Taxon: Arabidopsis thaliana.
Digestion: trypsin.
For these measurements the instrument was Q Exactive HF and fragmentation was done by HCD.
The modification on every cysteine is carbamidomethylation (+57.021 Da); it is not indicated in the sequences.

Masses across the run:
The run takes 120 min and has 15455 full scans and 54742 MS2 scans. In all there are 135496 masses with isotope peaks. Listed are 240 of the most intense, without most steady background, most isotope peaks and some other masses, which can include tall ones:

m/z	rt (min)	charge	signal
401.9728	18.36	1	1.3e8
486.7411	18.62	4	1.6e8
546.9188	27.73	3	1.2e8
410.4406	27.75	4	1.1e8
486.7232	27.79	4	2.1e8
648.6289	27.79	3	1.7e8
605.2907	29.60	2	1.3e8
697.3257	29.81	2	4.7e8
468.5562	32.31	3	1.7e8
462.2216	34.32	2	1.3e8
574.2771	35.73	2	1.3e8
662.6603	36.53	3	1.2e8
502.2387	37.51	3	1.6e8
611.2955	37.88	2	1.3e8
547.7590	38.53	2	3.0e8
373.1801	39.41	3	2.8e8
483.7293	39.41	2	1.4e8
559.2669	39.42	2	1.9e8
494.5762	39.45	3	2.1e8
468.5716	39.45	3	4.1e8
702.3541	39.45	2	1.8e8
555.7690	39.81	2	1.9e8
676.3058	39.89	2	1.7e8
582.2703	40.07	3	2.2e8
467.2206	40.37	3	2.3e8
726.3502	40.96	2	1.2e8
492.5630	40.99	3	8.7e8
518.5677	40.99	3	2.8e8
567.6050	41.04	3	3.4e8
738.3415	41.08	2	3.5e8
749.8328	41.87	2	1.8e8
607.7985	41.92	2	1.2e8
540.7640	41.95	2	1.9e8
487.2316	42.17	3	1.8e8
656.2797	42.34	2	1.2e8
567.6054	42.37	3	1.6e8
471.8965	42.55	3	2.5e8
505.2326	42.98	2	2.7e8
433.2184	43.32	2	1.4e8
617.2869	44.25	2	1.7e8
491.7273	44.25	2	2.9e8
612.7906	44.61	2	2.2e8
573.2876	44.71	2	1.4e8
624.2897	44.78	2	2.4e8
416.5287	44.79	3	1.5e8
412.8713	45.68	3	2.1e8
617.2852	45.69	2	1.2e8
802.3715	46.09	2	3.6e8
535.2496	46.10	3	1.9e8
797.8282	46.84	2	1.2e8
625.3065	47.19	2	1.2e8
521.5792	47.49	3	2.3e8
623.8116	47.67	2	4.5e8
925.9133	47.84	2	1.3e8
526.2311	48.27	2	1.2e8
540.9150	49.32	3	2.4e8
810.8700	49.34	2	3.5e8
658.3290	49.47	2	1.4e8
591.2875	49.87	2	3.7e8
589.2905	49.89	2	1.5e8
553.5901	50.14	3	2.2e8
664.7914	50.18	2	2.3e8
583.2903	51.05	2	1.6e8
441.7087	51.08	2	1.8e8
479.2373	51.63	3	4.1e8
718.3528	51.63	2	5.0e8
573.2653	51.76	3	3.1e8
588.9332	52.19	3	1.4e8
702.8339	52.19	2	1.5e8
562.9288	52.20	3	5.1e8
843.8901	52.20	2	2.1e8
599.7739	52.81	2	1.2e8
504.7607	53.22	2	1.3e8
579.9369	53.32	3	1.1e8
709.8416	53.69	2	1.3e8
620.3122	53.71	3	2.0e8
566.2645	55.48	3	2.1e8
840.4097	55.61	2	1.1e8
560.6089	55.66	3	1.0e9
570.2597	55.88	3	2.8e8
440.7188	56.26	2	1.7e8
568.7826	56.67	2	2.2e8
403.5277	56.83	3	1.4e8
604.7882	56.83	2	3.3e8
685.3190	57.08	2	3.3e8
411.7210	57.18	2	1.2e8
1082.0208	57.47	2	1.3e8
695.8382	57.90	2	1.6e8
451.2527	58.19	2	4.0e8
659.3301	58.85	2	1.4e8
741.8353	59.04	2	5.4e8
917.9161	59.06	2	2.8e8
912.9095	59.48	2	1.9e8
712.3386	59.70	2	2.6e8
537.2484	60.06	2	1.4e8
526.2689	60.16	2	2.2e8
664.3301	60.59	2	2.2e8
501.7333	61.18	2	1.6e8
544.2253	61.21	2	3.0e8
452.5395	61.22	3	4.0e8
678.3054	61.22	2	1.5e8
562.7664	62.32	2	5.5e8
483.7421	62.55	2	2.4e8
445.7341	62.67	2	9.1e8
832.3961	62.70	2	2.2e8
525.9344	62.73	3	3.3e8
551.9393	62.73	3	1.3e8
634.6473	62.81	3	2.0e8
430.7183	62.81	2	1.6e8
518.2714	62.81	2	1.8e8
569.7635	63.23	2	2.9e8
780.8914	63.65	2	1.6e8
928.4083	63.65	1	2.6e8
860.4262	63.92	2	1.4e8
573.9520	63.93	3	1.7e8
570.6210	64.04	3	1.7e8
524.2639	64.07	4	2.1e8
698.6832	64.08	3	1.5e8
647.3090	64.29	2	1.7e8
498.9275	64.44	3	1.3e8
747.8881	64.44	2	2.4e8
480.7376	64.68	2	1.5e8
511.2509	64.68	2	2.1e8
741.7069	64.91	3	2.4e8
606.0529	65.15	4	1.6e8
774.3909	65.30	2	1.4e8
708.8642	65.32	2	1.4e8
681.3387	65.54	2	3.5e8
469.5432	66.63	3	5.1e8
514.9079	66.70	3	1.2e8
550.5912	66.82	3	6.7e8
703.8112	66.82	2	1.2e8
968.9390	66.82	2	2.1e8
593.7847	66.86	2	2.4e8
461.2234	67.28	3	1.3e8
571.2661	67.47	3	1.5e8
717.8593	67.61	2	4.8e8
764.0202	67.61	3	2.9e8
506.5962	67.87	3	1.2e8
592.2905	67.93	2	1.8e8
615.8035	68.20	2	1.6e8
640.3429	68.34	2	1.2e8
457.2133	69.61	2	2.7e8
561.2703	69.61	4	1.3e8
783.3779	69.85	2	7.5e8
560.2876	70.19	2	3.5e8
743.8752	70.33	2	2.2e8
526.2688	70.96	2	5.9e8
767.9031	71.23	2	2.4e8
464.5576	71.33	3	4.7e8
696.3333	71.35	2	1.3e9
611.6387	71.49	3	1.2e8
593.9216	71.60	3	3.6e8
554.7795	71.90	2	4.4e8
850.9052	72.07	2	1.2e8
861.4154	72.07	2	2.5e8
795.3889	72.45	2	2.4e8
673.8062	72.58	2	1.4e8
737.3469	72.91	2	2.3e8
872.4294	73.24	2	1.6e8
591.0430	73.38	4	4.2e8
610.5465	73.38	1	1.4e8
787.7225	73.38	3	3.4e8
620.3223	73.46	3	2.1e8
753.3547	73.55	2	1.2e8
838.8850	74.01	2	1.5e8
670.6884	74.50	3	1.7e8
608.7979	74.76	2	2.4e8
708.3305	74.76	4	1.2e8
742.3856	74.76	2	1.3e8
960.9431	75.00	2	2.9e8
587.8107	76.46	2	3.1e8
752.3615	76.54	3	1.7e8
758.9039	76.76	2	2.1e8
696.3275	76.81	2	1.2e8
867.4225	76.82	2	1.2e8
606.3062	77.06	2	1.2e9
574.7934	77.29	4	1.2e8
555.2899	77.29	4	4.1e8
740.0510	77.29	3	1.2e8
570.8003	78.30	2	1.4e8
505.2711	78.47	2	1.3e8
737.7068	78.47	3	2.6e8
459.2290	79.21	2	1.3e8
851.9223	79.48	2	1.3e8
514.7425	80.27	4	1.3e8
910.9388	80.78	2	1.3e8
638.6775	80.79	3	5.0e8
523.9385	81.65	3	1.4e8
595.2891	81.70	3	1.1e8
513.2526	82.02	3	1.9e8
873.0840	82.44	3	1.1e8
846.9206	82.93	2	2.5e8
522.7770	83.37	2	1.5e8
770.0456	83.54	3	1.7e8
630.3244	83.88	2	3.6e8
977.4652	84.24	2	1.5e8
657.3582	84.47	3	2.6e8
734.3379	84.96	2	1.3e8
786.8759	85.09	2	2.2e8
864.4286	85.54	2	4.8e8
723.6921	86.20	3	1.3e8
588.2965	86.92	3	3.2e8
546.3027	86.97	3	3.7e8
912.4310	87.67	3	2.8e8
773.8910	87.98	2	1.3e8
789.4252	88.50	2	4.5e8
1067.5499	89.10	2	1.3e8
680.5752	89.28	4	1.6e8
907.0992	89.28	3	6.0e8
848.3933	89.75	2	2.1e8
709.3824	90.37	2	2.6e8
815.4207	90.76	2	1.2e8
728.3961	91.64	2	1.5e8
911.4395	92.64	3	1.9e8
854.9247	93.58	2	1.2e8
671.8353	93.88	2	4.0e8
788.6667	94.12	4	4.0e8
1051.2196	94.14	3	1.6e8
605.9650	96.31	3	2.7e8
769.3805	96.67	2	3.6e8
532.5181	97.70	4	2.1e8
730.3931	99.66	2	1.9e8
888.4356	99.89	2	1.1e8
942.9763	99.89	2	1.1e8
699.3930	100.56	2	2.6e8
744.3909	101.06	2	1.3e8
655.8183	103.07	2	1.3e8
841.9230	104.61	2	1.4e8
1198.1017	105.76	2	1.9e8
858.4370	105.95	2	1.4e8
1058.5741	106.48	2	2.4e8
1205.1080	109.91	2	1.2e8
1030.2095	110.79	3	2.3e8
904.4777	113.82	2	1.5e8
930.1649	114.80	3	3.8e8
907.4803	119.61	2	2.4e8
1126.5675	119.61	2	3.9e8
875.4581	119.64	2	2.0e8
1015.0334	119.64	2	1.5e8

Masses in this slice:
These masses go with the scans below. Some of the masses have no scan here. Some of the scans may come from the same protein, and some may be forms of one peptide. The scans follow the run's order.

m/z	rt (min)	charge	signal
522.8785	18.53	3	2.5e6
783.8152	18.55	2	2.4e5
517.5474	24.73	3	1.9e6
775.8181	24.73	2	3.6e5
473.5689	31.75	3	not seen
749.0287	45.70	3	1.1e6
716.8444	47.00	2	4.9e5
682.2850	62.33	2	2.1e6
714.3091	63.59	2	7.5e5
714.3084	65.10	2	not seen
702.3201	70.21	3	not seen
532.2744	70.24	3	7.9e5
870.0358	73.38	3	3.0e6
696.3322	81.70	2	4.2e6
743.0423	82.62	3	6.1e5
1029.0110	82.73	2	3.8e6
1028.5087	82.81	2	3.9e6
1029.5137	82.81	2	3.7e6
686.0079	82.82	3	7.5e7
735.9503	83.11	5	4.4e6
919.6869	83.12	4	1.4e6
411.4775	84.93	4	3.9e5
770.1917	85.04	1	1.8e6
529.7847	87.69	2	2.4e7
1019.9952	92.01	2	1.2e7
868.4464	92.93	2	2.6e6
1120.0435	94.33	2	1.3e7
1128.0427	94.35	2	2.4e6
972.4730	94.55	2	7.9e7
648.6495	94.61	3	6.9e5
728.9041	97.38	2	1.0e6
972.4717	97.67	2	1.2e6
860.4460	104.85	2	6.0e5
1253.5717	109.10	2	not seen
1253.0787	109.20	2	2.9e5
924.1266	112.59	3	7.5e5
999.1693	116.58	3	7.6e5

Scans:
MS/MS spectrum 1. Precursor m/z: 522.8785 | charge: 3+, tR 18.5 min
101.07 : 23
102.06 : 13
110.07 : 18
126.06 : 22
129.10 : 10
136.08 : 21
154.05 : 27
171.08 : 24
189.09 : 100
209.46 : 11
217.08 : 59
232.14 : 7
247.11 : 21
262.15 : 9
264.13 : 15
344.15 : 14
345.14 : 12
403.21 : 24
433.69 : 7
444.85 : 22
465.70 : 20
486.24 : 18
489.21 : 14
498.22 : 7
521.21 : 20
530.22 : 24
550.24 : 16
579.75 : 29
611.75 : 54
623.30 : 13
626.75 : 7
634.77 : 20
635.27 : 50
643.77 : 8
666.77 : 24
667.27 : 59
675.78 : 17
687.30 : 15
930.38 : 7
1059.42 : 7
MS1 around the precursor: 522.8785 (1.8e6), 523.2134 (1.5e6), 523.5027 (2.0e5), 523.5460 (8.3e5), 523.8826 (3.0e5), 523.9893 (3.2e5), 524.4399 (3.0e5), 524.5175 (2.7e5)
Assigned peaks: {"a2": 189.09, "y11-NH3^2+": 667.27, "b2": 217.08, "y10^2+": 611.75, "y10-CH4SO^2+": 579.75, "y4": 403.21, "y11-H2O^2+": 666.77, "y9^2+": 530.22, "Q immonium": 101.07, "Y immonium": 136.08, "y9-H2O^2+": 521.21, "y8^2+": 465.70, "H immonium": 110.07, "y5-CH4SO": 486.24, "y11^2+": 675.78, "y5": 550.24, "y6": 687.30, "y6^2+": 344.15, "E immonium": 102.06, "b3": 345.14, "y8-CH4SO^2+": 433.69, "y9-CH4SO^2+": 498.22, "y2": 232.14, "y8": 930.38, "y9": 1059.42}
Leading candidate: SEQYENEHM[+15.9949]GNGR
Estimated confidence: 99%

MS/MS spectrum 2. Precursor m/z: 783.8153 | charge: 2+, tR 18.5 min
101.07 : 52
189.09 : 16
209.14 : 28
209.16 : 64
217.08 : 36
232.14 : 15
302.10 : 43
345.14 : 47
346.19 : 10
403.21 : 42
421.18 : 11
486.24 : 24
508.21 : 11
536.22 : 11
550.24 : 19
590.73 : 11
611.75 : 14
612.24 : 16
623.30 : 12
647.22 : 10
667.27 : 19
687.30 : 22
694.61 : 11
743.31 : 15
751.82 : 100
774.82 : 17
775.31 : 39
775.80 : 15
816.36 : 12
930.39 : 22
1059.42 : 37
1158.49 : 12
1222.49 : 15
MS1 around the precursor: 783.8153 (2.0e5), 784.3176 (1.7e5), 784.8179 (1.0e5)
The same neutral mass as scan 1, in a different charge state and at about the same time. Recurring here: scan 1's b3, y2, y4, y5, y6, y8, y9 and y10^2+.
Assigned peaks: {"p-CH4SO^2+": 751.82, "Q immonium": 101.07, "b3": 345.14, "y4": 403.21, "p-NH3^2+": 775.31, "y9": 1059.42, "b2": 217.08, "y5-CH4SO": 486.24, "y8": 930.39, "y6": 687.30, "y11-NH3^2+": 667.27, "y5": 550.24, "p-H2O^2+": 774.82, "a2": 189.09, "y10": 1222.49, "y2": 232.14, "y10^2+": 611.75, "y6-CH4SO": 623.30, "internal-EQY": 421.18, "b4": 508.21, "y3": 346.19}
Leading candidate: SEQYENEHM[+15.9949]GNGR
Estimated confidence: 99%

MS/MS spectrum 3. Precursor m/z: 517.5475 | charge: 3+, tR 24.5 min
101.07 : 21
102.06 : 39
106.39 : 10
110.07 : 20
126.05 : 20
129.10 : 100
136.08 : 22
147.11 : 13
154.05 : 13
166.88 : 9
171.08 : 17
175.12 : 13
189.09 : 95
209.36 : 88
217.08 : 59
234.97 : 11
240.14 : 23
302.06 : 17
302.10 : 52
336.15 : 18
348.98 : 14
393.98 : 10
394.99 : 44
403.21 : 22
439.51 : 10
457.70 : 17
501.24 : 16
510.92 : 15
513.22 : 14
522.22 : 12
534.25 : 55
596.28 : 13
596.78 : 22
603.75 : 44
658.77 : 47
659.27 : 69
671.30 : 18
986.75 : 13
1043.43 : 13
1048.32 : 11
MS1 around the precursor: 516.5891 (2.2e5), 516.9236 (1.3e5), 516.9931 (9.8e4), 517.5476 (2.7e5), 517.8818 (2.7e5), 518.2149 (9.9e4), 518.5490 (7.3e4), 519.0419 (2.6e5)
Against scan 1, the neutral mass is about 15.99 Da lighter. The peaks in common include that scan's b2 and y4. Shifted by that mass, divided by the ion's charge: scan 1's y5 to 534.25, y6 to 671.30, y6^2+ to 336.15, y8^2+ to 457.70, y9 to 1043.43.
Assigned peaks: {"a2": 189.09, "y11-NH3^2+": 659.27, "b2": 217.08, "y5": 534.25, "y11-H2O^2+": 658.77, "y10^2+": 603.75, "E immonium": 102.06, "Y immonium": 136.08, "y4": 403.21, "Q immonium": 101.07, "H immonium": 110.07, "y6": 671.30, "y6^2+": 336.15, "y8^2+": 457.70, "y9-H2O^2+": 513.22, "y1": 175.12, "y9": 1043.43, "y9^2+": 522.22}
Leading candidate: SEQYENEHMGNGR
Estimated confidence: 99%

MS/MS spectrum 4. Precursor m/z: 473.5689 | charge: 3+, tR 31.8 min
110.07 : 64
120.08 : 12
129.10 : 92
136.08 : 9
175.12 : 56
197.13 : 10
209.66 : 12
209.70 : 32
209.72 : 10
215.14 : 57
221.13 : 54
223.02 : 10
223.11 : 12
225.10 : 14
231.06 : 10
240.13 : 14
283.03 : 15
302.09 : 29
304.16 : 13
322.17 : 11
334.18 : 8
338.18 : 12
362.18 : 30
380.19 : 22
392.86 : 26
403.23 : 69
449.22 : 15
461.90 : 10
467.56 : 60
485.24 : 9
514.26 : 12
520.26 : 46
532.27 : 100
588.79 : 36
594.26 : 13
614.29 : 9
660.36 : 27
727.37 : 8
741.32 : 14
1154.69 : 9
Assigned peaks: {"y4": 532.27, "y3": 403.23, "H immonium": 110.07, "p-H2O^3+": 467.56, "a2": 215.14, "y1": 175.12, "y8^2+": 520.26, "y9^2+": 588.79, "b3-H2O": 362.18, "y5": 660.36, "y9^3+": 392.86, "b3": 380.19, "b4-H2O": 449.22, "b6-H2O": 741.32, "internal-HS": 225.10, "y2": 304.16, "internal-LHS": 338.18, "y4-H2O": 514.26, "y5-NH3^2+": 322.17, "Y immonium": 136.08, "b10-NH3^2+": 614.29}
Leading candidate: ELHSYEKEVER
Estimated confidence: 99%

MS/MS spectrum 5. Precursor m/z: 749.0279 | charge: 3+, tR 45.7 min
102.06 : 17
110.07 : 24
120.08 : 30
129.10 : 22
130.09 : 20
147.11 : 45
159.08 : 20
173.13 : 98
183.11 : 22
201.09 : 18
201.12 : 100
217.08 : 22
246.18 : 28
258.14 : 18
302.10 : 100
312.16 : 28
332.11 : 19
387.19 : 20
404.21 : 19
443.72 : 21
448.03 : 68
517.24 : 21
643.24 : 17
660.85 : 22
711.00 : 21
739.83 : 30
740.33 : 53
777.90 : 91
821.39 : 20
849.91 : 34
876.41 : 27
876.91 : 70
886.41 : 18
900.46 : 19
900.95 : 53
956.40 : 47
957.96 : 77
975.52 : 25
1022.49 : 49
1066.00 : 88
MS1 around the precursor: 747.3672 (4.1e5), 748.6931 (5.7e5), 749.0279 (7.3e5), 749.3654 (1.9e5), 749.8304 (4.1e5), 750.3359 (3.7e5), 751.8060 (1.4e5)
Assigned peaks: {"b2": 201.12, "a2": 173.13, "y13^2+": 777.90, "y19^2+": 1066.00, "y17^2+": 957.96, "b14-H2O^2+": 740.33, "y18^2+": 1022.49, "y1": 147.11, "b3-H2O": 312.16, "y8": 975.52, "H immonium": 110.07, "b2-H2O": 183.11, "y11^2+": 660.85, "internal-SE": 217.08, "y1-H2O": 129.10, "y19^3+": 711.00, "y1-NH3": 130.09, "internal-TG": 159.08, "y3-NH3": 387.19, "y16^2+": 900.46, "internal-SED": 332.11, "y3": 404.21, "y2-H2O": 258.14, "E immonium": 102.06}
Leading candidate: LSEDTGSPHHHADILMVQEK isolated at M+1
Estimated confidence: 99%

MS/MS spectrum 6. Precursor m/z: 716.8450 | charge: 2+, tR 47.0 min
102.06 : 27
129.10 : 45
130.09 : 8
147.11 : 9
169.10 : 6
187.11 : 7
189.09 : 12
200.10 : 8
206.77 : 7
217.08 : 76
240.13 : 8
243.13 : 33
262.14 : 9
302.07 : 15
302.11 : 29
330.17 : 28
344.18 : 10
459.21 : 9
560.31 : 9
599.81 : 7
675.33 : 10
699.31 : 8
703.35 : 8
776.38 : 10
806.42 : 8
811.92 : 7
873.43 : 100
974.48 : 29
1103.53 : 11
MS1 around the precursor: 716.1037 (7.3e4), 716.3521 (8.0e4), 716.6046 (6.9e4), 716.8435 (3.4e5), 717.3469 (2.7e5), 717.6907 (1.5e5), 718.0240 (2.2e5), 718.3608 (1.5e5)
Assigned peaks: {"y8": 873.43, "b2": 217.08, "y1-H2O": 129.10, "internal-EL": 243.13, "y9": 974.48, "b3": 330.17, "E immonium": 102.06, "a2": 189.09, "y10": 1103.53, "internal-LET": 344.18, "y6": 675.33, "y7": 776.38, "y1": 147.11, "y5": 560.31, "b4": 459.21, "y1-NH3": 130.09}
Leading candidate: SELETPTN[+0.9840]GENLK
Estimated confidence: 98%

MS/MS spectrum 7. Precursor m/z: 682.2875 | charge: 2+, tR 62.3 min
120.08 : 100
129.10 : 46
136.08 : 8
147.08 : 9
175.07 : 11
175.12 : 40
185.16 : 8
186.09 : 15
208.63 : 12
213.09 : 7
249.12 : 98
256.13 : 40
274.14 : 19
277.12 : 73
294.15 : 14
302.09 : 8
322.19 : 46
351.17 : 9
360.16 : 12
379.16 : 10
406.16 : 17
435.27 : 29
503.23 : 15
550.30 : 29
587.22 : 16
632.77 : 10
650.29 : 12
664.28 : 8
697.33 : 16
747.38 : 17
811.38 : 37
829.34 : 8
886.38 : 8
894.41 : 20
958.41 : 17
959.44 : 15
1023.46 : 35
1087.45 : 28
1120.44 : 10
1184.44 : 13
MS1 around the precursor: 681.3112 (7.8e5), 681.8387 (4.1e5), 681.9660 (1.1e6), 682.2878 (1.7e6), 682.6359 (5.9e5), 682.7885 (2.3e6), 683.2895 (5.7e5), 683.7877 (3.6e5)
Assigned peaks: {"F immonium": 120.08, "a2": 249.12, "b2": 277.12, "y2": 322.19, "y1": 175.12, "y6": 811.38, "y8-CH4SO": 1023.46, "y3": 435.27, "y4": 550.30, "y8": 1087.45, "y7-CH4SO": 894.41, "b3": 406.16, "y7": 958.41, "y6-CH4SO": 747.38, "y5": 697.33}
Leading candidate: FEEM[+15.9949]NM[+15.9949]DLFR
Estimated confidence: 99%

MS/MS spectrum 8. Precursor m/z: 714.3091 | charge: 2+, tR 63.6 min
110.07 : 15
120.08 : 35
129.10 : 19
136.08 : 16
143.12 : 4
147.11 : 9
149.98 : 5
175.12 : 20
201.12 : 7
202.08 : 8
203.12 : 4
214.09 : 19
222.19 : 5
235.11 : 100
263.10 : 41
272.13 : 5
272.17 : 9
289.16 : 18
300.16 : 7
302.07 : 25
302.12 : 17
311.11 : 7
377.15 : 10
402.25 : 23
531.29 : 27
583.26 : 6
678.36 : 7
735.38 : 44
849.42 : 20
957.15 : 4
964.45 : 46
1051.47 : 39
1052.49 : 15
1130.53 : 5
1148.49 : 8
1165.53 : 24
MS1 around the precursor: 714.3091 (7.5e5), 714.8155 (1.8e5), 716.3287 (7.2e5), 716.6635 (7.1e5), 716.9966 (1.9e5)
Assigned peaks: {"a2": 235.11, "y8": 964.45, "y6": 735.38, "b2": 263.10, "y9": 1051.47, "F immonium": 120.08, "y4": 531.29, "y10": 1165.53, "y3": 402.25, "y7": 849.42, "y1": 175.12, "y2": 289.16, "b3": 377.15, "y10-NH3": 1148.49, "internal-NS": 202.08, "y5": 678.36, "y10^2+": 583.26, "y2-NH3": 272.13}
Leading candidate: DFNSN[+0.9840]NGFELNR
Estimated confidence: 85%
Close rivals: DFNSNN[+0.9840]GFELNR (confidence 15%)
The fragments leave the site open.

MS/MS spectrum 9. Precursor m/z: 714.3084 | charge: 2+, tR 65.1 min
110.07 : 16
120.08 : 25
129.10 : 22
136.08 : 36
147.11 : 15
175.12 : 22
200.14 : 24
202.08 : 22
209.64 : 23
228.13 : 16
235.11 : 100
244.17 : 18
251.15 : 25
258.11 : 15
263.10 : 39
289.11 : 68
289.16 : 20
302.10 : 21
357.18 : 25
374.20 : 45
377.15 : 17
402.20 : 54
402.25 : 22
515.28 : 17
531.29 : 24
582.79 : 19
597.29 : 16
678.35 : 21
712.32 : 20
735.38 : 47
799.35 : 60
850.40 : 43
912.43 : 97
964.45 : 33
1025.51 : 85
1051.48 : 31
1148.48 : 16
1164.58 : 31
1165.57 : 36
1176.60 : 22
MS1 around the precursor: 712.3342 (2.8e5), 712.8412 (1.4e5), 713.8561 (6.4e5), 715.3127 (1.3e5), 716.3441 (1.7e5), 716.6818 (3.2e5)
The same precursor as scan 8, but 2 min later. A modification may sit on another residue here, which would move the fragments between the two sites. Recurring here: that scan's y1, y2, y3, y4, y5, y6, y8 and y9.
Assigned peaks: {"a2": 235.11, "y6": 735.38, "y7": 850.40, "b2": 263.10, "y8": 964.45, "y9": 1051.48, "F immonium": 120.08, "internal-ELN": 357.18, "y4": 531.29, "y1": 175.12, "y3": 402.25, "y5": 678.35, "y2": 289.16, "b3": 377.15}
Leading candidate: DFNSNN[+0.9840]GFELNR
Estimated confidence: 99%

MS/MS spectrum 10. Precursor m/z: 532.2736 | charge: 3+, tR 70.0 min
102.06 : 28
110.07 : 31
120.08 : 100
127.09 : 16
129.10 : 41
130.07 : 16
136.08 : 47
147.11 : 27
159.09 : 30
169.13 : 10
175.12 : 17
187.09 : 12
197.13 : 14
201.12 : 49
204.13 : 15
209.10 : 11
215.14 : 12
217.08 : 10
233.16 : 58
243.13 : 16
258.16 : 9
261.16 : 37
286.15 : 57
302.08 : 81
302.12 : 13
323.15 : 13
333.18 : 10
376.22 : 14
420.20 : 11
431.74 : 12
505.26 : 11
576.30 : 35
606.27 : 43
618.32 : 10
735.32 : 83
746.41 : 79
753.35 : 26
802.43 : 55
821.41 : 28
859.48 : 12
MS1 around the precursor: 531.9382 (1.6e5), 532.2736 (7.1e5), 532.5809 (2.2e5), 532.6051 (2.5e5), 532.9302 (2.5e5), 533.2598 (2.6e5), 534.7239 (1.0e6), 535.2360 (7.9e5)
Assigned peaks: {"b7": 735.32, "y7": 746.41, "b6": 606.27, "y1-H2O": 129.10, "y5": 576.30, "H immonium": 110.07, "W immonium": 159.09, "E immonium": 102.06, "y1": 147.11, "y3": 376.22, "b4": 323.15, "b2": 209.10, "y4": 505.26, "b5": 420.20}
Leading candidate: HAGGPWELGLAETQK isolated at M+1
Estimated confidence: 99%

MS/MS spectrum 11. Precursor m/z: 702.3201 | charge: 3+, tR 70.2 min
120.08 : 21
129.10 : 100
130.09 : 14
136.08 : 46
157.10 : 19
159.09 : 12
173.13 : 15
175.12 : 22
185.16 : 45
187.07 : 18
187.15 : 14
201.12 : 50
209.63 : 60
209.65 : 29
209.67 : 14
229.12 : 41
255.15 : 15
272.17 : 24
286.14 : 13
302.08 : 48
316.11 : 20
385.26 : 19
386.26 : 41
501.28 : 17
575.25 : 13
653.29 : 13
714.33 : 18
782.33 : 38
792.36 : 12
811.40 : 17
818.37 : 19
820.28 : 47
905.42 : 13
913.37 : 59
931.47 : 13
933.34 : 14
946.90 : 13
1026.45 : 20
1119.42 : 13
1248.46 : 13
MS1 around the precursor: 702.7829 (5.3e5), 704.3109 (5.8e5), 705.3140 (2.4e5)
Assigned peaks: {"y1-H2O": 129.10, "y8": 913.37, "Y immonium": 136.08, "y7": 782.33, "y9": 1026.45, "b7": 818.37, "y1-NH3": 130.09, "b8": 931.47, "b5-NH3": 575.25, "y6": 653.29}
Leading candidate: DKYANPEIM[+15.9949]IMENGYGDK isolated at M+1
Estimated confidence: 90%

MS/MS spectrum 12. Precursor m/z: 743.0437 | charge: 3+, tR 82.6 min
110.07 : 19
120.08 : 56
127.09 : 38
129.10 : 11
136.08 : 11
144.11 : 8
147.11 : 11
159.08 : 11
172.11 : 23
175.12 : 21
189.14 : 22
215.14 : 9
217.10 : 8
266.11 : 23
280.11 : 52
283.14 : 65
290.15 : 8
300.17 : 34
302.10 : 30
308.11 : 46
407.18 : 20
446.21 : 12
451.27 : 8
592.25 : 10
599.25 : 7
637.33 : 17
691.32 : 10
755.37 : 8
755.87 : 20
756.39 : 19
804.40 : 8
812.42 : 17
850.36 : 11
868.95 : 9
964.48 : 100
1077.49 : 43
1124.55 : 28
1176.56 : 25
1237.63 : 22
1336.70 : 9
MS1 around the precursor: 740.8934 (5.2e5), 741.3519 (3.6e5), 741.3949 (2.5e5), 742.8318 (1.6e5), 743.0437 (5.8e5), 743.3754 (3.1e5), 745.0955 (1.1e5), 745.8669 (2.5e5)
Assigned peaks: {"y18^2+": 964.48, "b2-NH3": 283.14, "b2": 300.17, "y10": 1124.55, "b1": 172.11, "y11": 1237.63, "y1": 175.12, "H immonium": 110.07, "y5": 637.33, "b8^2+": 446.21, "Y immonium": 136.08, "internal-SA": 159.08, "y12": 1336.70, "y3": 451.27, "a1": 144.11}
Leading candidate: [+43.0058]-KQPNDGAHVLSAESLADLYR
Estimated confidence: 40%
Close rivals: something unlisted (confidence 60%)

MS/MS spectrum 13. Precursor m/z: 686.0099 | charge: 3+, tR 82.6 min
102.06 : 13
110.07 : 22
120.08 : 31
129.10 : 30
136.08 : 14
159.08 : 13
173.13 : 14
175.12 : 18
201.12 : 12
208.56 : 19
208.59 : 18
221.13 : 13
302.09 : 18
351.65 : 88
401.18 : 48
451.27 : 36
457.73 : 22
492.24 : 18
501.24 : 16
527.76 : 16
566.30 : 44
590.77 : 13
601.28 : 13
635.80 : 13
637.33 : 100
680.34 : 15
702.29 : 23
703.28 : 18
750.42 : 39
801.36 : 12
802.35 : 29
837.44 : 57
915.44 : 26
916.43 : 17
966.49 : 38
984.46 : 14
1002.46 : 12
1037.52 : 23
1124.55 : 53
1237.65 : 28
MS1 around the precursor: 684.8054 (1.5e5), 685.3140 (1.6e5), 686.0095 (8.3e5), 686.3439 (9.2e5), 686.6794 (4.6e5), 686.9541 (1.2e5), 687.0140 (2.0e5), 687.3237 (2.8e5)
Assigned peaks: {"y5": 637.33, "b7-H2O^2+": 351.65, "y7": 837.44, "y10": 1124.55, "b8-H2O^2+": 401.18, "y4": 566.30, "y6": 750.42, "y8": 966.49, "y3": 451.27, "b8-NH3": 802.35, "y11": 1237.65, "b9-NH3": 915.44, "b7-H2O": 702.29, "y9": 1037.52, "b9-H2O^2+": 457.73, "H immonium": 110.07, "b7-NH3": 703.28, "y1": 175.12, "b10-H2O^2+": 501.24, "internal-LS-CO": 173.13, "Y immonium": 136.08, "E immonium": 102.06, "internal-SA": 159.08, "b12-H2O^2+": 601.28, "b8-H2O": 801.36, "internal-LS": 201.12, "b10-NH3": 1002.46}
Leading candidate: QPNDGAHVLSAESLADLYR
Estimated confidence: 99%

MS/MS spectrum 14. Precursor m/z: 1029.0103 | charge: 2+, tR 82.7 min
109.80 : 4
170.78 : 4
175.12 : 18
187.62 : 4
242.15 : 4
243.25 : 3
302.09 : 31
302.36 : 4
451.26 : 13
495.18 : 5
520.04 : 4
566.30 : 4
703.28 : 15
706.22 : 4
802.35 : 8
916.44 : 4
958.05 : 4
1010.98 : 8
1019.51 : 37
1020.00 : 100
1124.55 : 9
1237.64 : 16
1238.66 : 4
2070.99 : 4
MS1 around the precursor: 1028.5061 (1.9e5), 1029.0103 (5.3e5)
Assigned peaks: {"p-NH3^2+": 1020.00, "b10": 1019.51, "y1": 175.12, "y11": 1237.64, "b7-NH3": 703.28, "y3": 451.26, "y10": 1124.55, "b8-NH3": 802.35, "b5-NH3": 495.18, "y4": 566.30}
Leading candidate: QPNDGAHVLSAESLADLYR isolated at M+1
Estimated confidence: 75%
Close rivals: QPN[+0.9840]DGAHVLSAESLADLYR (confidence 10%)
Deamidation and a 13C precursor both add about 1 Da.

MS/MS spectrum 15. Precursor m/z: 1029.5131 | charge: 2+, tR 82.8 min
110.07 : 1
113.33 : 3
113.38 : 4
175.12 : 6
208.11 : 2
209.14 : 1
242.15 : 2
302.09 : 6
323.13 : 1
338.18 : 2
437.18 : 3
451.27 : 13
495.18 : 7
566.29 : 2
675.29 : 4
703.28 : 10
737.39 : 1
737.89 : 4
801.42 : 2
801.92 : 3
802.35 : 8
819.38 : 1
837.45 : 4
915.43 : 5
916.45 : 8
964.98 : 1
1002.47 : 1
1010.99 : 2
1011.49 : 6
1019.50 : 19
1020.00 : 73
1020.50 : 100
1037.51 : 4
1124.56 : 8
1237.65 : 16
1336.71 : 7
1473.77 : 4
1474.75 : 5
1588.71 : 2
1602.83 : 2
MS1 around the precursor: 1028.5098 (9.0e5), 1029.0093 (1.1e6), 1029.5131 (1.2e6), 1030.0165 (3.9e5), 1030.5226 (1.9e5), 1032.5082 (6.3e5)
Assigned peaks: {"y9-NH3": 1020.50, "p-NH3^2+": 1020.00, "b10": 1019.50, "y11": 1237.65, "y3": 451.27, "b7-NH3": 703.28, "b8-NH3": 802.35, "y10": 1124.56, "b5-NH3": 495.18, "y12": 1336.71, "y1": 175.12, "b9-NH3": 915.43, "y13": 1473.77, "y7": 837.45, "y9": 1037.51, "y13^2+ 13C": 737.89, "b4-H2O": 437.18, "y15^2+ 13C": 801.92, "b2-H2O": 208.11, "b16-NH3": 1588.71, "y2": 338.18, "y4": 566.29, "y15^2+": 801.42, "H immonium": 110.07, "b10-NH3": 1002.47, "b3-NH3": 323.13, "b8": 819.38, "y13^2+": 737.39}
Leading candidate: QPNDGAHVLSAESLADLYR isolated at M+2
Estimated confidence: 99%

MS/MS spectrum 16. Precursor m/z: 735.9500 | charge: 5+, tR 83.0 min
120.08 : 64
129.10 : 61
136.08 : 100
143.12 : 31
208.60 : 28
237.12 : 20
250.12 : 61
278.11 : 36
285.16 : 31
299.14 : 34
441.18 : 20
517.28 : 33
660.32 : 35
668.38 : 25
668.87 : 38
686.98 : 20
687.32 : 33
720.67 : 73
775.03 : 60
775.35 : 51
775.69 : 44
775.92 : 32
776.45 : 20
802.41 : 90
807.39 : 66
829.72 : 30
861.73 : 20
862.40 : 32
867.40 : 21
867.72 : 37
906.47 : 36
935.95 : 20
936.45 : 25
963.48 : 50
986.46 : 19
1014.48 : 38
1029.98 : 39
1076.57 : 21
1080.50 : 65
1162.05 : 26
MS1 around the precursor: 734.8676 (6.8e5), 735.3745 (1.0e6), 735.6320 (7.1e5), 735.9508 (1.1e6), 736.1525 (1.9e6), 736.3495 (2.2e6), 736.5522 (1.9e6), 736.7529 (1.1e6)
Assigned peaks: {"Y immonium": 136.08, "y7": 802.41, "y19^3+": 720.67, "b7": 807.39, "y19^2+": 1080.50, "F immonium": 120.08, "internal-NY-CO": 250.12, "y1-H2O": 129.10, "y20^3+": 775.03, "b9": 963.48, "y18^2+": 1029.98, "y9": 1014.48, "y22^3+ 13C": 867.72, "internal-NY": 278.11, "b6": 660.32, "y4": 517.28, "y18^3+ 13C": 687.32, "y15^2+": 862.40, "internal-GLN": 285.16, "y20^2+": 1162.05, "y16^2+ 13C": 936.45, "y22^3+": 867.40, "b10": 1076.57, "internal-NYY": 441.18, "y18^3+": 686.98, "y16^2+": 935.95, "y17^2+": 986.46}
Leading candidate: LKDSTDFVGLNYYTSTFSNHNEKPDPSTPSWK
Estimated confidence: 90%

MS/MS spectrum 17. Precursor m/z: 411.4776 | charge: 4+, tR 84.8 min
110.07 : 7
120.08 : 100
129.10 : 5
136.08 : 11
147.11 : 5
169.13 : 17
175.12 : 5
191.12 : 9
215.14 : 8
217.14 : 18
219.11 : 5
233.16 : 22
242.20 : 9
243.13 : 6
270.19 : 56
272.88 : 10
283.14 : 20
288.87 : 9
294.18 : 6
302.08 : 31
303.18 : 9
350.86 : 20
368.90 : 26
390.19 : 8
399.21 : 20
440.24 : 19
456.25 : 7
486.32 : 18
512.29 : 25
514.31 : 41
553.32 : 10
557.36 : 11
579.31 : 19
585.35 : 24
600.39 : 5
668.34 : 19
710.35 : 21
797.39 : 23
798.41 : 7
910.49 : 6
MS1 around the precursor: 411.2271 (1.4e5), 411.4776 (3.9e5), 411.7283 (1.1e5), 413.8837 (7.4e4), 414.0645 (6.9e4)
Assigned peaks: {"F immonium": 120.08, "b2": 270.19, "b4": 514.31, "b5": 585.35, "y6": 797.39, "y5": 668.34, "y3": 440.24, "a4": 486.32, "a5": 557.36, "y4": 553.32, "a2": 242.20, "y2": 303.18, "internal-FA-CO": 191.12, "y6-H2O^2+": 390.19, "internal-LE-CO": 215.14, "H immonium": 110.07, "internal-LE": 243.13, "y7": 910.49, "internal-FA": 219.11, "y1": 175.12}
Leading candidate: RIPFAFLEDIHQR isolated at M+1
Estimated confidence: 99%

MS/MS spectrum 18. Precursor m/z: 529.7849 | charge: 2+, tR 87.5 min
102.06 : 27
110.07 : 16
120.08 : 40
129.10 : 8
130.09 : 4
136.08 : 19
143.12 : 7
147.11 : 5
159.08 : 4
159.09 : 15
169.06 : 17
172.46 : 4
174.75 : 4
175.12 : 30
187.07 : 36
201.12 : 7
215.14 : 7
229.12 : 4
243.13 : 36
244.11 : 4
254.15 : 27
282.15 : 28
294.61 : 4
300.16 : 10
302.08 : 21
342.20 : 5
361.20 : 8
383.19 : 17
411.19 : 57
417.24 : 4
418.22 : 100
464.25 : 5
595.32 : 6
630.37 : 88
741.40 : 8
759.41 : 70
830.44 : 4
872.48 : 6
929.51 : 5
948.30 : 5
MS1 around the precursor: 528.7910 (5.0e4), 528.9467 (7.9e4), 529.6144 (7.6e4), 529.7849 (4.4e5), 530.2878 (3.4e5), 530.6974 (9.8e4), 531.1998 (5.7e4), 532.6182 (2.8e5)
Assigned peaks: {"y3": 418.22, "y5": 630.37, "y6": 759.41, "b4-H2O": 411.19, "internal-LE": 243.13, "b2": 187.07, "y1": 175.12, "b3-H2O": 282.15, "a1": 102.06, "b2-H2O": 169.06, "W immonium": 159.09, "b3": 300.16, "y6-H2O": 741.40, "y2": 361.20, "internal-EV-CO": 201.12, "internal-LE-CO": 215.14, "internal-LEV": 342.20, "y8": 929.51, "internal-EV": 229.12, "a2": 159.08, "internal-GW": 244.11}
Leading candidate: EGLEVLGWR
Estimated confidence: 99%

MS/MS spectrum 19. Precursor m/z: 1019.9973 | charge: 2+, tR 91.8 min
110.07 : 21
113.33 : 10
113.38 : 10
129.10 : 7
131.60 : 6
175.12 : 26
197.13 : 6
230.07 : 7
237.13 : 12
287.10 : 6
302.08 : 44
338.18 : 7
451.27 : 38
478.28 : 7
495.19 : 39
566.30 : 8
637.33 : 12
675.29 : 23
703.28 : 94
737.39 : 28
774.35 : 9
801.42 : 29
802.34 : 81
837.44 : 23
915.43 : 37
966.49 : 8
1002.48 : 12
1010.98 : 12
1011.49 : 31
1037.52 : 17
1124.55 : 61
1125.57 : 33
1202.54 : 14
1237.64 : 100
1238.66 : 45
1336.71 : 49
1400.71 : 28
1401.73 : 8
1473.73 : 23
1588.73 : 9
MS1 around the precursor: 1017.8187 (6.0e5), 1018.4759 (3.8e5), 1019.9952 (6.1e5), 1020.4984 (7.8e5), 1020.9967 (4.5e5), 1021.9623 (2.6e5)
Against scan 13, the neutral mass is about 17.03 Da lighter. The peaks in common include scan 13's y3, y4, y5, y7, y8, y9, y10 and y11.
Assigned peaks: {"y11": 1237.64, "b7": 703.28, "b8": 802.34, "y10": 1124.55, "y12": 1336.71, "b5": 495.19, "y3": 451.27, "b9": 915.43, "p-NH3^2+": 1011.49, "y15^2+": 801.42, "y13^2+": 737.39, "y1": 175.12, "y7": 837.44, "H immonium": 110.07, "y9": 1037.52, "b12": 1202.54, "p-H2O^2+": 1010.98, "internal-HV": 237.13, "y5": 637.33, "a8": 774.35, "b16": 1588.73, "y4": 566.30, "y8": 966.49, "y2": 338.18, "internal-ND": 230.07, "internal-NDG": 287.10}
Leading candidate: [-17.0265]-QPNDGAHVLSAESLADLYR
Estimated confidence: 99%

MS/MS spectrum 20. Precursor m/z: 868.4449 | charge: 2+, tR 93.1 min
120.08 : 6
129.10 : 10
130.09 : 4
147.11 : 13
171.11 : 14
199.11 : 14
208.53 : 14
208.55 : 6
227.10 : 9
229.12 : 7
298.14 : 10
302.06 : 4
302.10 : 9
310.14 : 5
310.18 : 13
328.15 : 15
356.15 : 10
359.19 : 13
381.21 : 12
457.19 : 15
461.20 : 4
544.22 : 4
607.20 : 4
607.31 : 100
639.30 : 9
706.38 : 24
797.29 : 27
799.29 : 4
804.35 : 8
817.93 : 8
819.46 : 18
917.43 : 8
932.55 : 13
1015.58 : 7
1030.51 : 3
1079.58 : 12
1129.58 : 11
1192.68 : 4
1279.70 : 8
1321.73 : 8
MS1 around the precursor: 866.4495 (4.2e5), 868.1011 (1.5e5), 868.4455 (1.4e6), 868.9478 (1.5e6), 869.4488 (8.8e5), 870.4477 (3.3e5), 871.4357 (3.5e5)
Assigned peaks: {"y5": 607.31, "y6": 706.38, "y7": 819.46, "b4": 457.19, "b3": 328.15, "b2": 199.11, "a2": 171.11, "y1": 147.11, "y2": 310.18, "y8": 932.55, "y9": 1079.58, "y3": 381.21, "b10": 1129.58, "internal-PEA": 298.14, "internal-PEE": 356.15, "y1-H2O": 129.10, "b6-H2O": 639.30, "internal-PE": 227.10, "y11": 1279.70, "b8": 917.43, "y14^2+": 817.93, "y9-CH4SO": 1015.58, "b3-H2O": 310.14, "internal-PEAY": 461.20, "y1-NH3": 130.09, "b5": 544.22, "b9": 1030.51}
Leading candidate: TPEESLM[+15.9949]ILVPEAYK
Estimated confidence: 99%

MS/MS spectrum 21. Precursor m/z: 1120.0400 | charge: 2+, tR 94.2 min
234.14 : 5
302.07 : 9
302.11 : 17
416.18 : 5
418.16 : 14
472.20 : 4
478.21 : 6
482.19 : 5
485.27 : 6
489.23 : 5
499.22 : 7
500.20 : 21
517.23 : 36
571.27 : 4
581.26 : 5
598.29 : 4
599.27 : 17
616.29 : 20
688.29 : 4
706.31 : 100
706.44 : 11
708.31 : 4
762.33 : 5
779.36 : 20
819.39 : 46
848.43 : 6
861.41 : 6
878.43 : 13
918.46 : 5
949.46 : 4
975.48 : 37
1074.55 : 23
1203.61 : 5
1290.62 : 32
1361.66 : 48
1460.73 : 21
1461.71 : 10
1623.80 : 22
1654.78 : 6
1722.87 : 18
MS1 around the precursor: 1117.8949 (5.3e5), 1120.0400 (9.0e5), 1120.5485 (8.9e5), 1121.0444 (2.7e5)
Assigned peaks: {"y6": 706.31, "y13": 1361.66, "y7": 819.39, "y9": 975.48, "b5": 517.23, "y12": 1290.62, "y10": 1074.55, "y15": 1623.80, "b5-NH3": 500.20, "y14": 1460.73, "b7": 779.36, "b6": 616.29, "y16": 1722.87, "b6-NH3": 599.27, "b4": 418.16, "b8": 878.43, "b5-H2O": 499.22, "b8-NH3": 861.41, "y4": 478.21, "y8": 918.46, "y11": 1203.61, "b7-NH3": 762.33, "a5": 489.23, "internal-SDNV": 416.18, "y2": 234.14, "y6-H2O": 688.29, "b6-H2O": 598.29, "b9": 949.46}
Leading candidate: TSDNVVYVASEVGVLPMDESK
Estimated confidence: 99%

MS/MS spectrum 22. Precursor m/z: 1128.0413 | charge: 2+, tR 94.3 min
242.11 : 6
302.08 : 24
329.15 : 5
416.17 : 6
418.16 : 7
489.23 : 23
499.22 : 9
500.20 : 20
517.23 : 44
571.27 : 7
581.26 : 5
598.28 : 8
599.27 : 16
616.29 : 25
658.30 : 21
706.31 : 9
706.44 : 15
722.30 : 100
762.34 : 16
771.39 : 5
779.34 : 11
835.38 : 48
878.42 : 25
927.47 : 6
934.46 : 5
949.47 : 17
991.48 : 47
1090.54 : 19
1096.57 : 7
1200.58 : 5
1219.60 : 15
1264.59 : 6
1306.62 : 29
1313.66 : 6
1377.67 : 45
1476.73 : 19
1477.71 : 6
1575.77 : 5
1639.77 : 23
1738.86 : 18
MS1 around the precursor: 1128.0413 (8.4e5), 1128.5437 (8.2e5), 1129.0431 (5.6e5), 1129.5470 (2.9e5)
Against scan 21, this peptide measures about 16.00 Da heavier. The peaks in common include that scan's b4, b5, b6, b8 and b9. Moved by the same mass: scan 21's y6 to 722.30, y7 to 835.38, y8 to 934.46, y9 to 991.48, y10 to 1090.54.
Assigned peaks: {"y6": 722.30, "y7": 835.38, "y9": 991.48, "y13": 1377.67, "b5": 517.23, "y12": 1306.62, "b6": 616.29, "b8": 878.42, "y15": 1639.77, "a5": 489.23, "y6-CH4SO": 658.30, "b5-NH3": 500.20, "y10": 1090.54, "y14": 1476.73, "y16": 1738.86, "b9": 949.47, "b6-NH3": 599.27, "b7-NH3": 762.34, "y11": 1219.60, "b5-H2O": 499.22, "b6-H2O": 598.28, "b4": 418.16, "y13-CH4SO": 1313.66, "b12": 1264.59, "internal-DNV": 329.15, "y8": 934.46, "y7-CH4SO": 771.39}
Leading candidate: TSDNVVYVASEVGVLPM[+15.9949]DESK
Estimated confidence: 99%

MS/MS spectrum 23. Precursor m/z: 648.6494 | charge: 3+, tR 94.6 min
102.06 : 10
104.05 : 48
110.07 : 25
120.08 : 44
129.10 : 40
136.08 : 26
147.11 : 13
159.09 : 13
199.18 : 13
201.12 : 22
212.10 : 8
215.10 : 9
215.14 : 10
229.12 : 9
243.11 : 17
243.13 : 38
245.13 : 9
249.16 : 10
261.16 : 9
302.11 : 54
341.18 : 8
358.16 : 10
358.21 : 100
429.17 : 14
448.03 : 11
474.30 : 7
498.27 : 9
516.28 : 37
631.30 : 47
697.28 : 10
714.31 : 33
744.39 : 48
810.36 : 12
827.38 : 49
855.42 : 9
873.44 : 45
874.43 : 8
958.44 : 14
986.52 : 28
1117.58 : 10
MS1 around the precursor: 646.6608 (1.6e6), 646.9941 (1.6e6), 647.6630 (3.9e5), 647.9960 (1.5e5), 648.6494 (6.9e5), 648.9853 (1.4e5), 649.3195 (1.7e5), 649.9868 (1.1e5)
Assigned peaks: {"y3": 358.21, "b8": 827.38, "y7": 744.39, "M immonium": 104.05, "y6": 631.30, "y8": 873.44, "y1-H2O": 129.10, "internal-LE": 243.13, "y5": 516.28, "b7": 714.31, "y9": 986.52, "internal-LD-CO": 201.12, "b2": 243.11, "b4": 429.17, "b9": 958.44, "y1": 147.11, "b8-NH3": 810.36, "b7-NH3": 697.28, "internal-LE-CO": 215.14, "y10": 1117.58, "internal-ELD": 358.16, "E immonium": 102.06, "internal-LD": 229.12, "y8-H2O": 855.42, "internal-LM": 245.13, "y2": 261.16, "y5-H2O": 498.27, "internal-DV": 215.10, "internal-PN": 212.10, "y3-NH3": 341.18}
Leading candidate: NQADVDALMLELDGTPNK
Estimated confidence: 99%

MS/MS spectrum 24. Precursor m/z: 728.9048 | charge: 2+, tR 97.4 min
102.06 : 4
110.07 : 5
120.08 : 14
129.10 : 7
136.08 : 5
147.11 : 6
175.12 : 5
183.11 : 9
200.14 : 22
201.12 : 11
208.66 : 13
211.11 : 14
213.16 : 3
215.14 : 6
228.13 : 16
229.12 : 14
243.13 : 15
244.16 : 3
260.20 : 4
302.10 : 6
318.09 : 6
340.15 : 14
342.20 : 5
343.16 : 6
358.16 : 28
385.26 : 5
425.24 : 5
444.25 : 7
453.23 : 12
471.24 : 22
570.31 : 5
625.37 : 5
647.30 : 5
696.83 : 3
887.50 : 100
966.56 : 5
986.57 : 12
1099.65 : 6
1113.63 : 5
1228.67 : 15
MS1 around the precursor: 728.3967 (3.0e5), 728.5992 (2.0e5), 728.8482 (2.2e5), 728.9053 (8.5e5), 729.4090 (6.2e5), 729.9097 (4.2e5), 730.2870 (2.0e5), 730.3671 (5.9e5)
Assigned peaks: {"y7": 887.50, "b3": 358.16, "b4": 471.24, "internal-EL": 243.13, "b2": 229.12, "b3-H2O": 340.15, "b2-H2O": 211.11, "y8": 986.57, "b4-H2O": 453.23, "a2": 201.12, "y7^2+": 444.25, "y9": 1099.65, "internal-EL-CO": 215.14, "internal-VEL": 342.20, "y1": 175.12, "Y immonium": 136.08, "y3": 385.26, "b5": 570.31, "a1": 102.06, "internal-LV": 213.16}
Leading candidate: EVELVPELYPIR
Estimated confidence: 99%

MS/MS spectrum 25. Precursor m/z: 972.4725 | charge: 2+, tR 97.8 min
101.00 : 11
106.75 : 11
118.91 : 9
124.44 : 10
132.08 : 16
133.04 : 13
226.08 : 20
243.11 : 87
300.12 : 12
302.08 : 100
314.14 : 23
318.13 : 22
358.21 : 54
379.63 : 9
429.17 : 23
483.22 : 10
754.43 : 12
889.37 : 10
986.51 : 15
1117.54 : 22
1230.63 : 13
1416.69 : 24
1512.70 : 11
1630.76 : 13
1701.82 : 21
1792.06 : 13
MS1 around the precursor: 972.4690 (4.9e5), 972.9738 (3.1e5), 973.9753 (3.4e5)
Same neutral mass as scan 23, in a different charge state, but 3 min later. Recurring here: scan 23's b2, b4, y3 and y9.
Assigned peaks: {"b2": 243.11, "y3": 358.21, "y13": 1416.69, "b4": 429.17, "b3": 314.14, "y10": 1117.54, "y16": 1701.82, "b2-NH3": 226.08, "y9": 986.51, "y11": 1230.63, "y15": 1630.76}
Leading candidate: NQADVDALMLELDGTPNK
Estimated confidence: 90%

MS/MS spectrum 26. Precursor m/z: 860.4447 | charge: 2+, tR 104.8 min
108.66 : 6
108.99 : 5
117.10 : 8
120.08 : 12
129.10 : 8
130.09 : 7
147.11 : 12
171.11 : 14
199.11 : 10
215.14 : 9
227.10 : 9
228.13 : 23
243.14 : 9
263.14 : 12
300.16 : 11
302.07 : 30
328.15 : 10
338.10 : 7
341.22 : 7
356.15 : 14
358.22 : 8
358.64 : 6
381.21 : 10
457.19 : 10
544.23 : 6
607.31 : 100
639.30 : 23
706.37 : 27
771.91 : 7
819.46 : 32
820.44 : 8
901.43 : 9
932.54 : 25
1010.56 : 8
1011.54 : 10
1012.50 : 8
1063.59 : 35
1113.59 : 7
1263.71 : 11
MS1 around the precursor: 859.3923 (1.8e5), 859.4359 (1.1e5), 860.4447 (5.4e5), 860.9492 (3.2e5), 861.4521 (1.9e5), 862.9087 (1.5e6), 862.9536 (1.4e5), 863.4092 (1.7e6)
Relative to scan 20, this peptide measures about 16.00 Da lighter. Recurring here: scan 20's b4, b5, y1, y3, y5, y6, y7 and y8. Moved by the same mass: scan 20's b8 to 901.43, b10 to 1113.59, y9 to 1063.59, y11 to 1263.71.
Assigned peaks: {"y5": 607.31, "y9": 1063.59, "y7": 819.46, "y6": 706.37, "y8": 932.54, "b6-H2O": 639.30, "internal-PEE": 356.15, "a2": 171.11, "y1": 147.11, "y11": 1263.71, "a3": 300.16, "b3": 328.15, "b2": 199.11, "y3": 381.21, "b4": 457.19, "internal-PE": 227.10, "b8": 901.43, "y1-H2O": 129.10, "internal-LMI": 358.22, "y1-NH3": 130.09, "b10": 1113.59, "b5": 544.23}
Leading candidate: TPEESLMILVPEAYK
Estimated confidence: 99%

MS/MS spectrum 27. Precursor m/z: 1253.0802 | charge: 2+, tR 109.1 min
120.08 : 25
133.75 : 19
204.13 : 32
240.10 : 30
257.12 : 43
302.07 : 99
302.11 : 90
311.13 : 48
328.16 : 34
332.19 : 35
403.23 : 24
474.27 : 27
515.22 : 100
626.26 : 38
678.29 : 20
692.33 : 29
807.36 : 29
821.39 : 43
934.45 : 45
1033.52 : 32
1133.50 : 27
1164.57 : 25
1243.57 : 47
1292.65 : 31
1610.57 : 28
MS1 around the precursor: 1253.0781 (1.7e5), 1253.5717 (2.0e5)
Assigned peaks: {"b5-NH3": 515.22, "b3-NH3": 311.13, "p-H2O^2+": 1243.57, "y9": 934.45, "y8": 821.39, "b2": 257.12, "y3": 332.19, "b3": 328.16, "y2": 204.13, "y10": 1033.52, "y12": 1292.65, "b2-NH3": 240.10, "y7": 692.33, "y5": 474.27, "F immonium": 120.08, "y11": 1164.57, "y4": 403.23, "b6-NH3": 678.29}
Leading candidate: QQAFGYSSEDVQMVIESMAAQGK isolated at M+1
Estimated confidence: 99%

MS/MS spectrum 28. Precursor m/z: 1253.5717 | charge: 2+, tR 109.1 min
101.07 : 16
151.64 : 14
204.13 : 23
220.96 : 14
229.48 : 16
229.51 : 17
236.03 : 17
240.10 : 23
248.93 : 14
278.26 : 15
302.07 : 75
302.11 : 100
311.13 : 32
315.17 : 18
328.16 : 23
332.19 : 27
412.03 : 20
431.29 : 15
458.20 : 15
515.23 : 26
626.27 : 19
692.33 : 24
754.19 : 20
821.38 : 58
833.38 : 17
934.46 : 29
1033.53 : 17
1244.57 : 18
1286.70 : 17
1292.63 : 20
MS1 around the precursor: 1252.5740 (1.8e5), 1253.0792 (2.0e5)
Assigned peaks: {"y8": 821.38, "b3-NH3": 311.13, "y9": 934.46, "y3": 332.19, "b5-NH3": 515.23, "y7": 692.33, "b2-NH3": 240.10, "b3": 328.16, "y2": 204.13, "y12": 1292.63, "y3-NH3": 315.17, "y10": 1033.53, "a1": 101.07, "b4-NH3": 458.20}
Leading candidate: QQAFGYSSEDVQMVIESMAAQGK isolated at M+2
Estimated confidence: 70%
Close rivals: Q[+0.9840]QAFGYSSEDVQMVIESMAAQGK isolated at M+1 (confidence 15%); something unlisted (confidence 15%)
Deamidation and a 13C precursor both add about 1 Da.

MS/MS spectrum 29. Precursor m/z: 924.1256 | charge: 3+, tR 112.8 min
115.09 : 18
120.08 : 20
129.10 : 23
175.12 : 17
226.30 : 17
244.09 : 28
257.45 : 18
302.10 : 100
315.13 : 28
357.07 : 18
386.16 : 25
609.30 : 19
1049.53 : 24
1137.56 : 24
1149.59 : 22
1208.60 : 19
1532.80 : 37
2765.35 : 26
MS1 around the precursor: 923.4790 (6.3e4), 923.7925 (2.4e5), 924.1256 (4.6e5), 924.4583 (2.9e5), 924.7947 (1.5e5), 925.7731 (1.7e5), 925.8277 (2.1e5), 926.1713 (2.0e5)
Assigned peaks: {"y13": 1532.80, "internal-AGD": 244.09, "b4": 315.13, "b5": 386.16, "y9": 1137.56, "F immonium": 120.08, "y10": 1208.60, "a2": 115.09, "y1": 175.12}
Leading candidate: AAGDASSSFSDLKPQVAYLEDIISER isolated at M+1
Estimated confidence: 60%
Close rivals: something unlisted (confidence 40%)

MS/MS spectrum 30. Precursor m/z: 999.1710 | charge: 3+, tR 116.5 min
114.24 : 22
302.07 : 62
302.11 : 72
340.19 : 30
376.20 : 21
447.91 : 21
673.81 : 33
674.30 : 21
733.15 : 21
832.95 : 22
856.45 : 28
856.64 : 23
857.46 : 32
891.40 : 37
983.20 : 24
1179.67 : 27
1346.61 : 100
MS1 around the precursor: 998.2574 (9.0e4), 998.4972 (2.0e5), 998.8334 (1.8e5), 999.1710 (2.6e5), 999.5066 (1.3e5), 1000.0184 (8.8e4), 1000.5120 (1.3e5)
Assigned peaks: {"y13": 1346.61, "y9": 891.40, "y13^2+": 673.81, "internal-PLE": 340.19, "b8": 856.45, "y4": 376.20}
Leading candidate: VSEGELQIPLPLELEPMNIDNQASGSGR isolated at M+2
Estimated confidence: 60%
Close rivals: something unlisted (confidence 40%)

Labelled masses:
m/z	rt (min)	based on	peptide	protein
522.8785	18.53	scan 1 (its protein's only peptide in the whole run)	SEQYENEHM[+15.9949]GNGR	TOR1 (rests on one peptide)
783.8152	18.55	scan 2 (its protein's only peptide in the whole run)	SEQYENEHM[+15.9949]GNGR	TOR1 (rests on one peptide)
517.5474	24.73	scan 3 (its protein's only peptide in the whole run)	SEQYENEHMGNGR	TOR1 (rests on one peptide)
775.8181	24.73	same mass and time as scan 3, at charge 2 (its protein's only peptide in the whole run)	SEQYENEHMGNGR	TOR1 (rests on one peptide)
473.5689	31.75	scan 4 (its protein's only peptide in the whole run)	ELHSYEKEVER	TFCA (rests on one peptide)
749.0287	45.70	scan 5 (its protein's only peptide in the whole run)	LSEDTGSPHHHADILMVQEK isolated at M+1	ARID3 (rests on one peptide)
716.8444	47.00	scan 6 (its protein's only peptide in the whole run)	SELETPTN[+0.9840]GENLK	Uncharacterized protein (A0A5S9XDR6) (rests on one peptide)
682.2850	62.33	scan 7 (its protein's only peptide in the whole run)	FEEM[+15.9949]NM[+15.9949]DLFR	HSP70-2 (or a close relative) (rests on one peptide)
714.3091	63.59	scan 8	DFNSN[+0.9840]NGFELNR (site uncertain)	TON1A
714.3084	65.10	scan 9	DFNSNN[+0.9840]GFELNR	TON1A
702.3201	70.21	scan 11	DKYANPEIM[+15.9949]IMENGYGDK isolated at M+1	BGLU22 (or a close relative)
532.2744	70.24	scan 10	HAGGPWELGLAETQK isolated at M+1	GLU2
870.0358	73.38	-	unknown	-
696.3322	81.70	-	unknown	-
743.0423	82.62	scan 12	[+43.0058]-KQPNDGAHVLSAESLADLYR (only a guess)	ENO1, if the peptide is right
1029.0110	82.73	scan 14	QPNDGAHVLSAESLADLYR isolated at M+1 (uncertain)	ENO1
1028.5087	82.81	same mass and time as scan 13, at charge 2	QPNDGAHVLSAESLADLYR	ENO1
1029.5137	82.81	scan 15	QPNDGAHVLSAESLADLYR isolated at M+2	ENO1
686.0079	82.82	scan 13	QPNDGAHVLSAESLADLYR	ENO1
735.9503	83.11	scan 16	LKDSTDFVGLNYYTSTFSNHNEKPDPSTPSWK	BGLU22
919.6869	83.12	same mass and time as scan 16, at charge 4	LKDSTDFVGLNYYTSTFSNHNEKPDPSTPSWK	BGLU22
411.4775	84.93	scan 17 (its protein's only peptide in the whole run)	RIPFAFLEDIHQR isolated at M+1	VAMP711 (rests on one peptide)
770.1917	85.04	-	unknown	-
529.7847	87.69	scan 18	EGLEVLGWR	GLU2
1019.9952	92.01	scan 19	[-17.0265]-QPNDGAHVLSAESLADLYR	ENO1
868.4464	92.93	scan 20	TPEESLM[+15.9949]ILVPEAYK	GLU2
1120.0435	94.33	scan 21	TSDNVVYVASEVGVLPMDESK	GLU2
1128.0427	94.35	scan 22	TSDNVVYVASEVGVLPM[+15.9949]DESK	GLU2
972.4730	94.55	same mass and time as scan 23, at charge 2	NQADVDALMLELDGTPNK	ENO1
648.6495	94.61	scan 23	NQADVDALMLELDGTPNK	ENO1
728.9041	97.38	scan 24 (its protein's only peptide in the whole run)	EVELVPELYPIR	UGT76E7 (rests on one peptide)
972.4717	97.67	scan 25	NQADVDALMLELDGTPNK	ENO1
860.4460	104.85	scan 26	TPEESLMILVPEAYK	GLU2
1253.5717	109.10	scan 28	QQAFGYSSEDVQMVIESMAAQGK isolated at M+2 (uncertain)	GLU2
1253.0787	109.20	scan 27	QQAFGYSSEDVQMVIESMAAQGK isolated at M+1	GLU2
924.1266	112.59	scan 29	AAGDASSSFSDLKPQVAYLEDIISER isolated at M+1 (uncertain)	GLU2, if the peptide is right
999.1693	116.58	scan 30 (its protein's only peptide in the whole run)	VSEGELQIPLPLELEPMNIDNQASGSGR isolated at M+2 (uncertain)	ARID3, if the peptide is right (rests on one peptide)

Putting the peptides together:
- Scans 10, 18, 20, 21, 22, 26, 27 and 28: 5 peptides of Ferredoxin-dependent glutamate synthase 2, chloroplastic (GLU2, Q9T0P4). These scans cover residues 207-215, 398-412, 469-489, 558-580 and 1177-1191 of its 1629 residues. Scan 29 may belong here too.
- Scans 11 and 16: 2 peptides of Beta-glucosidase 22 (BGLU22, Q9C8Y9). These scans cover residues 334-365 and 407-424 of its 524 residues. 1 of the peptides could also come from a close relative.
- Scans 13, 14, 15, 19, 23 and 25: 2 peptides of Enolase 1, chloroplastic (ENO1, Q9C9C4). These scans cover residues 131-148 and 310-328 of its 477 residues. Scan 12 may belong here too.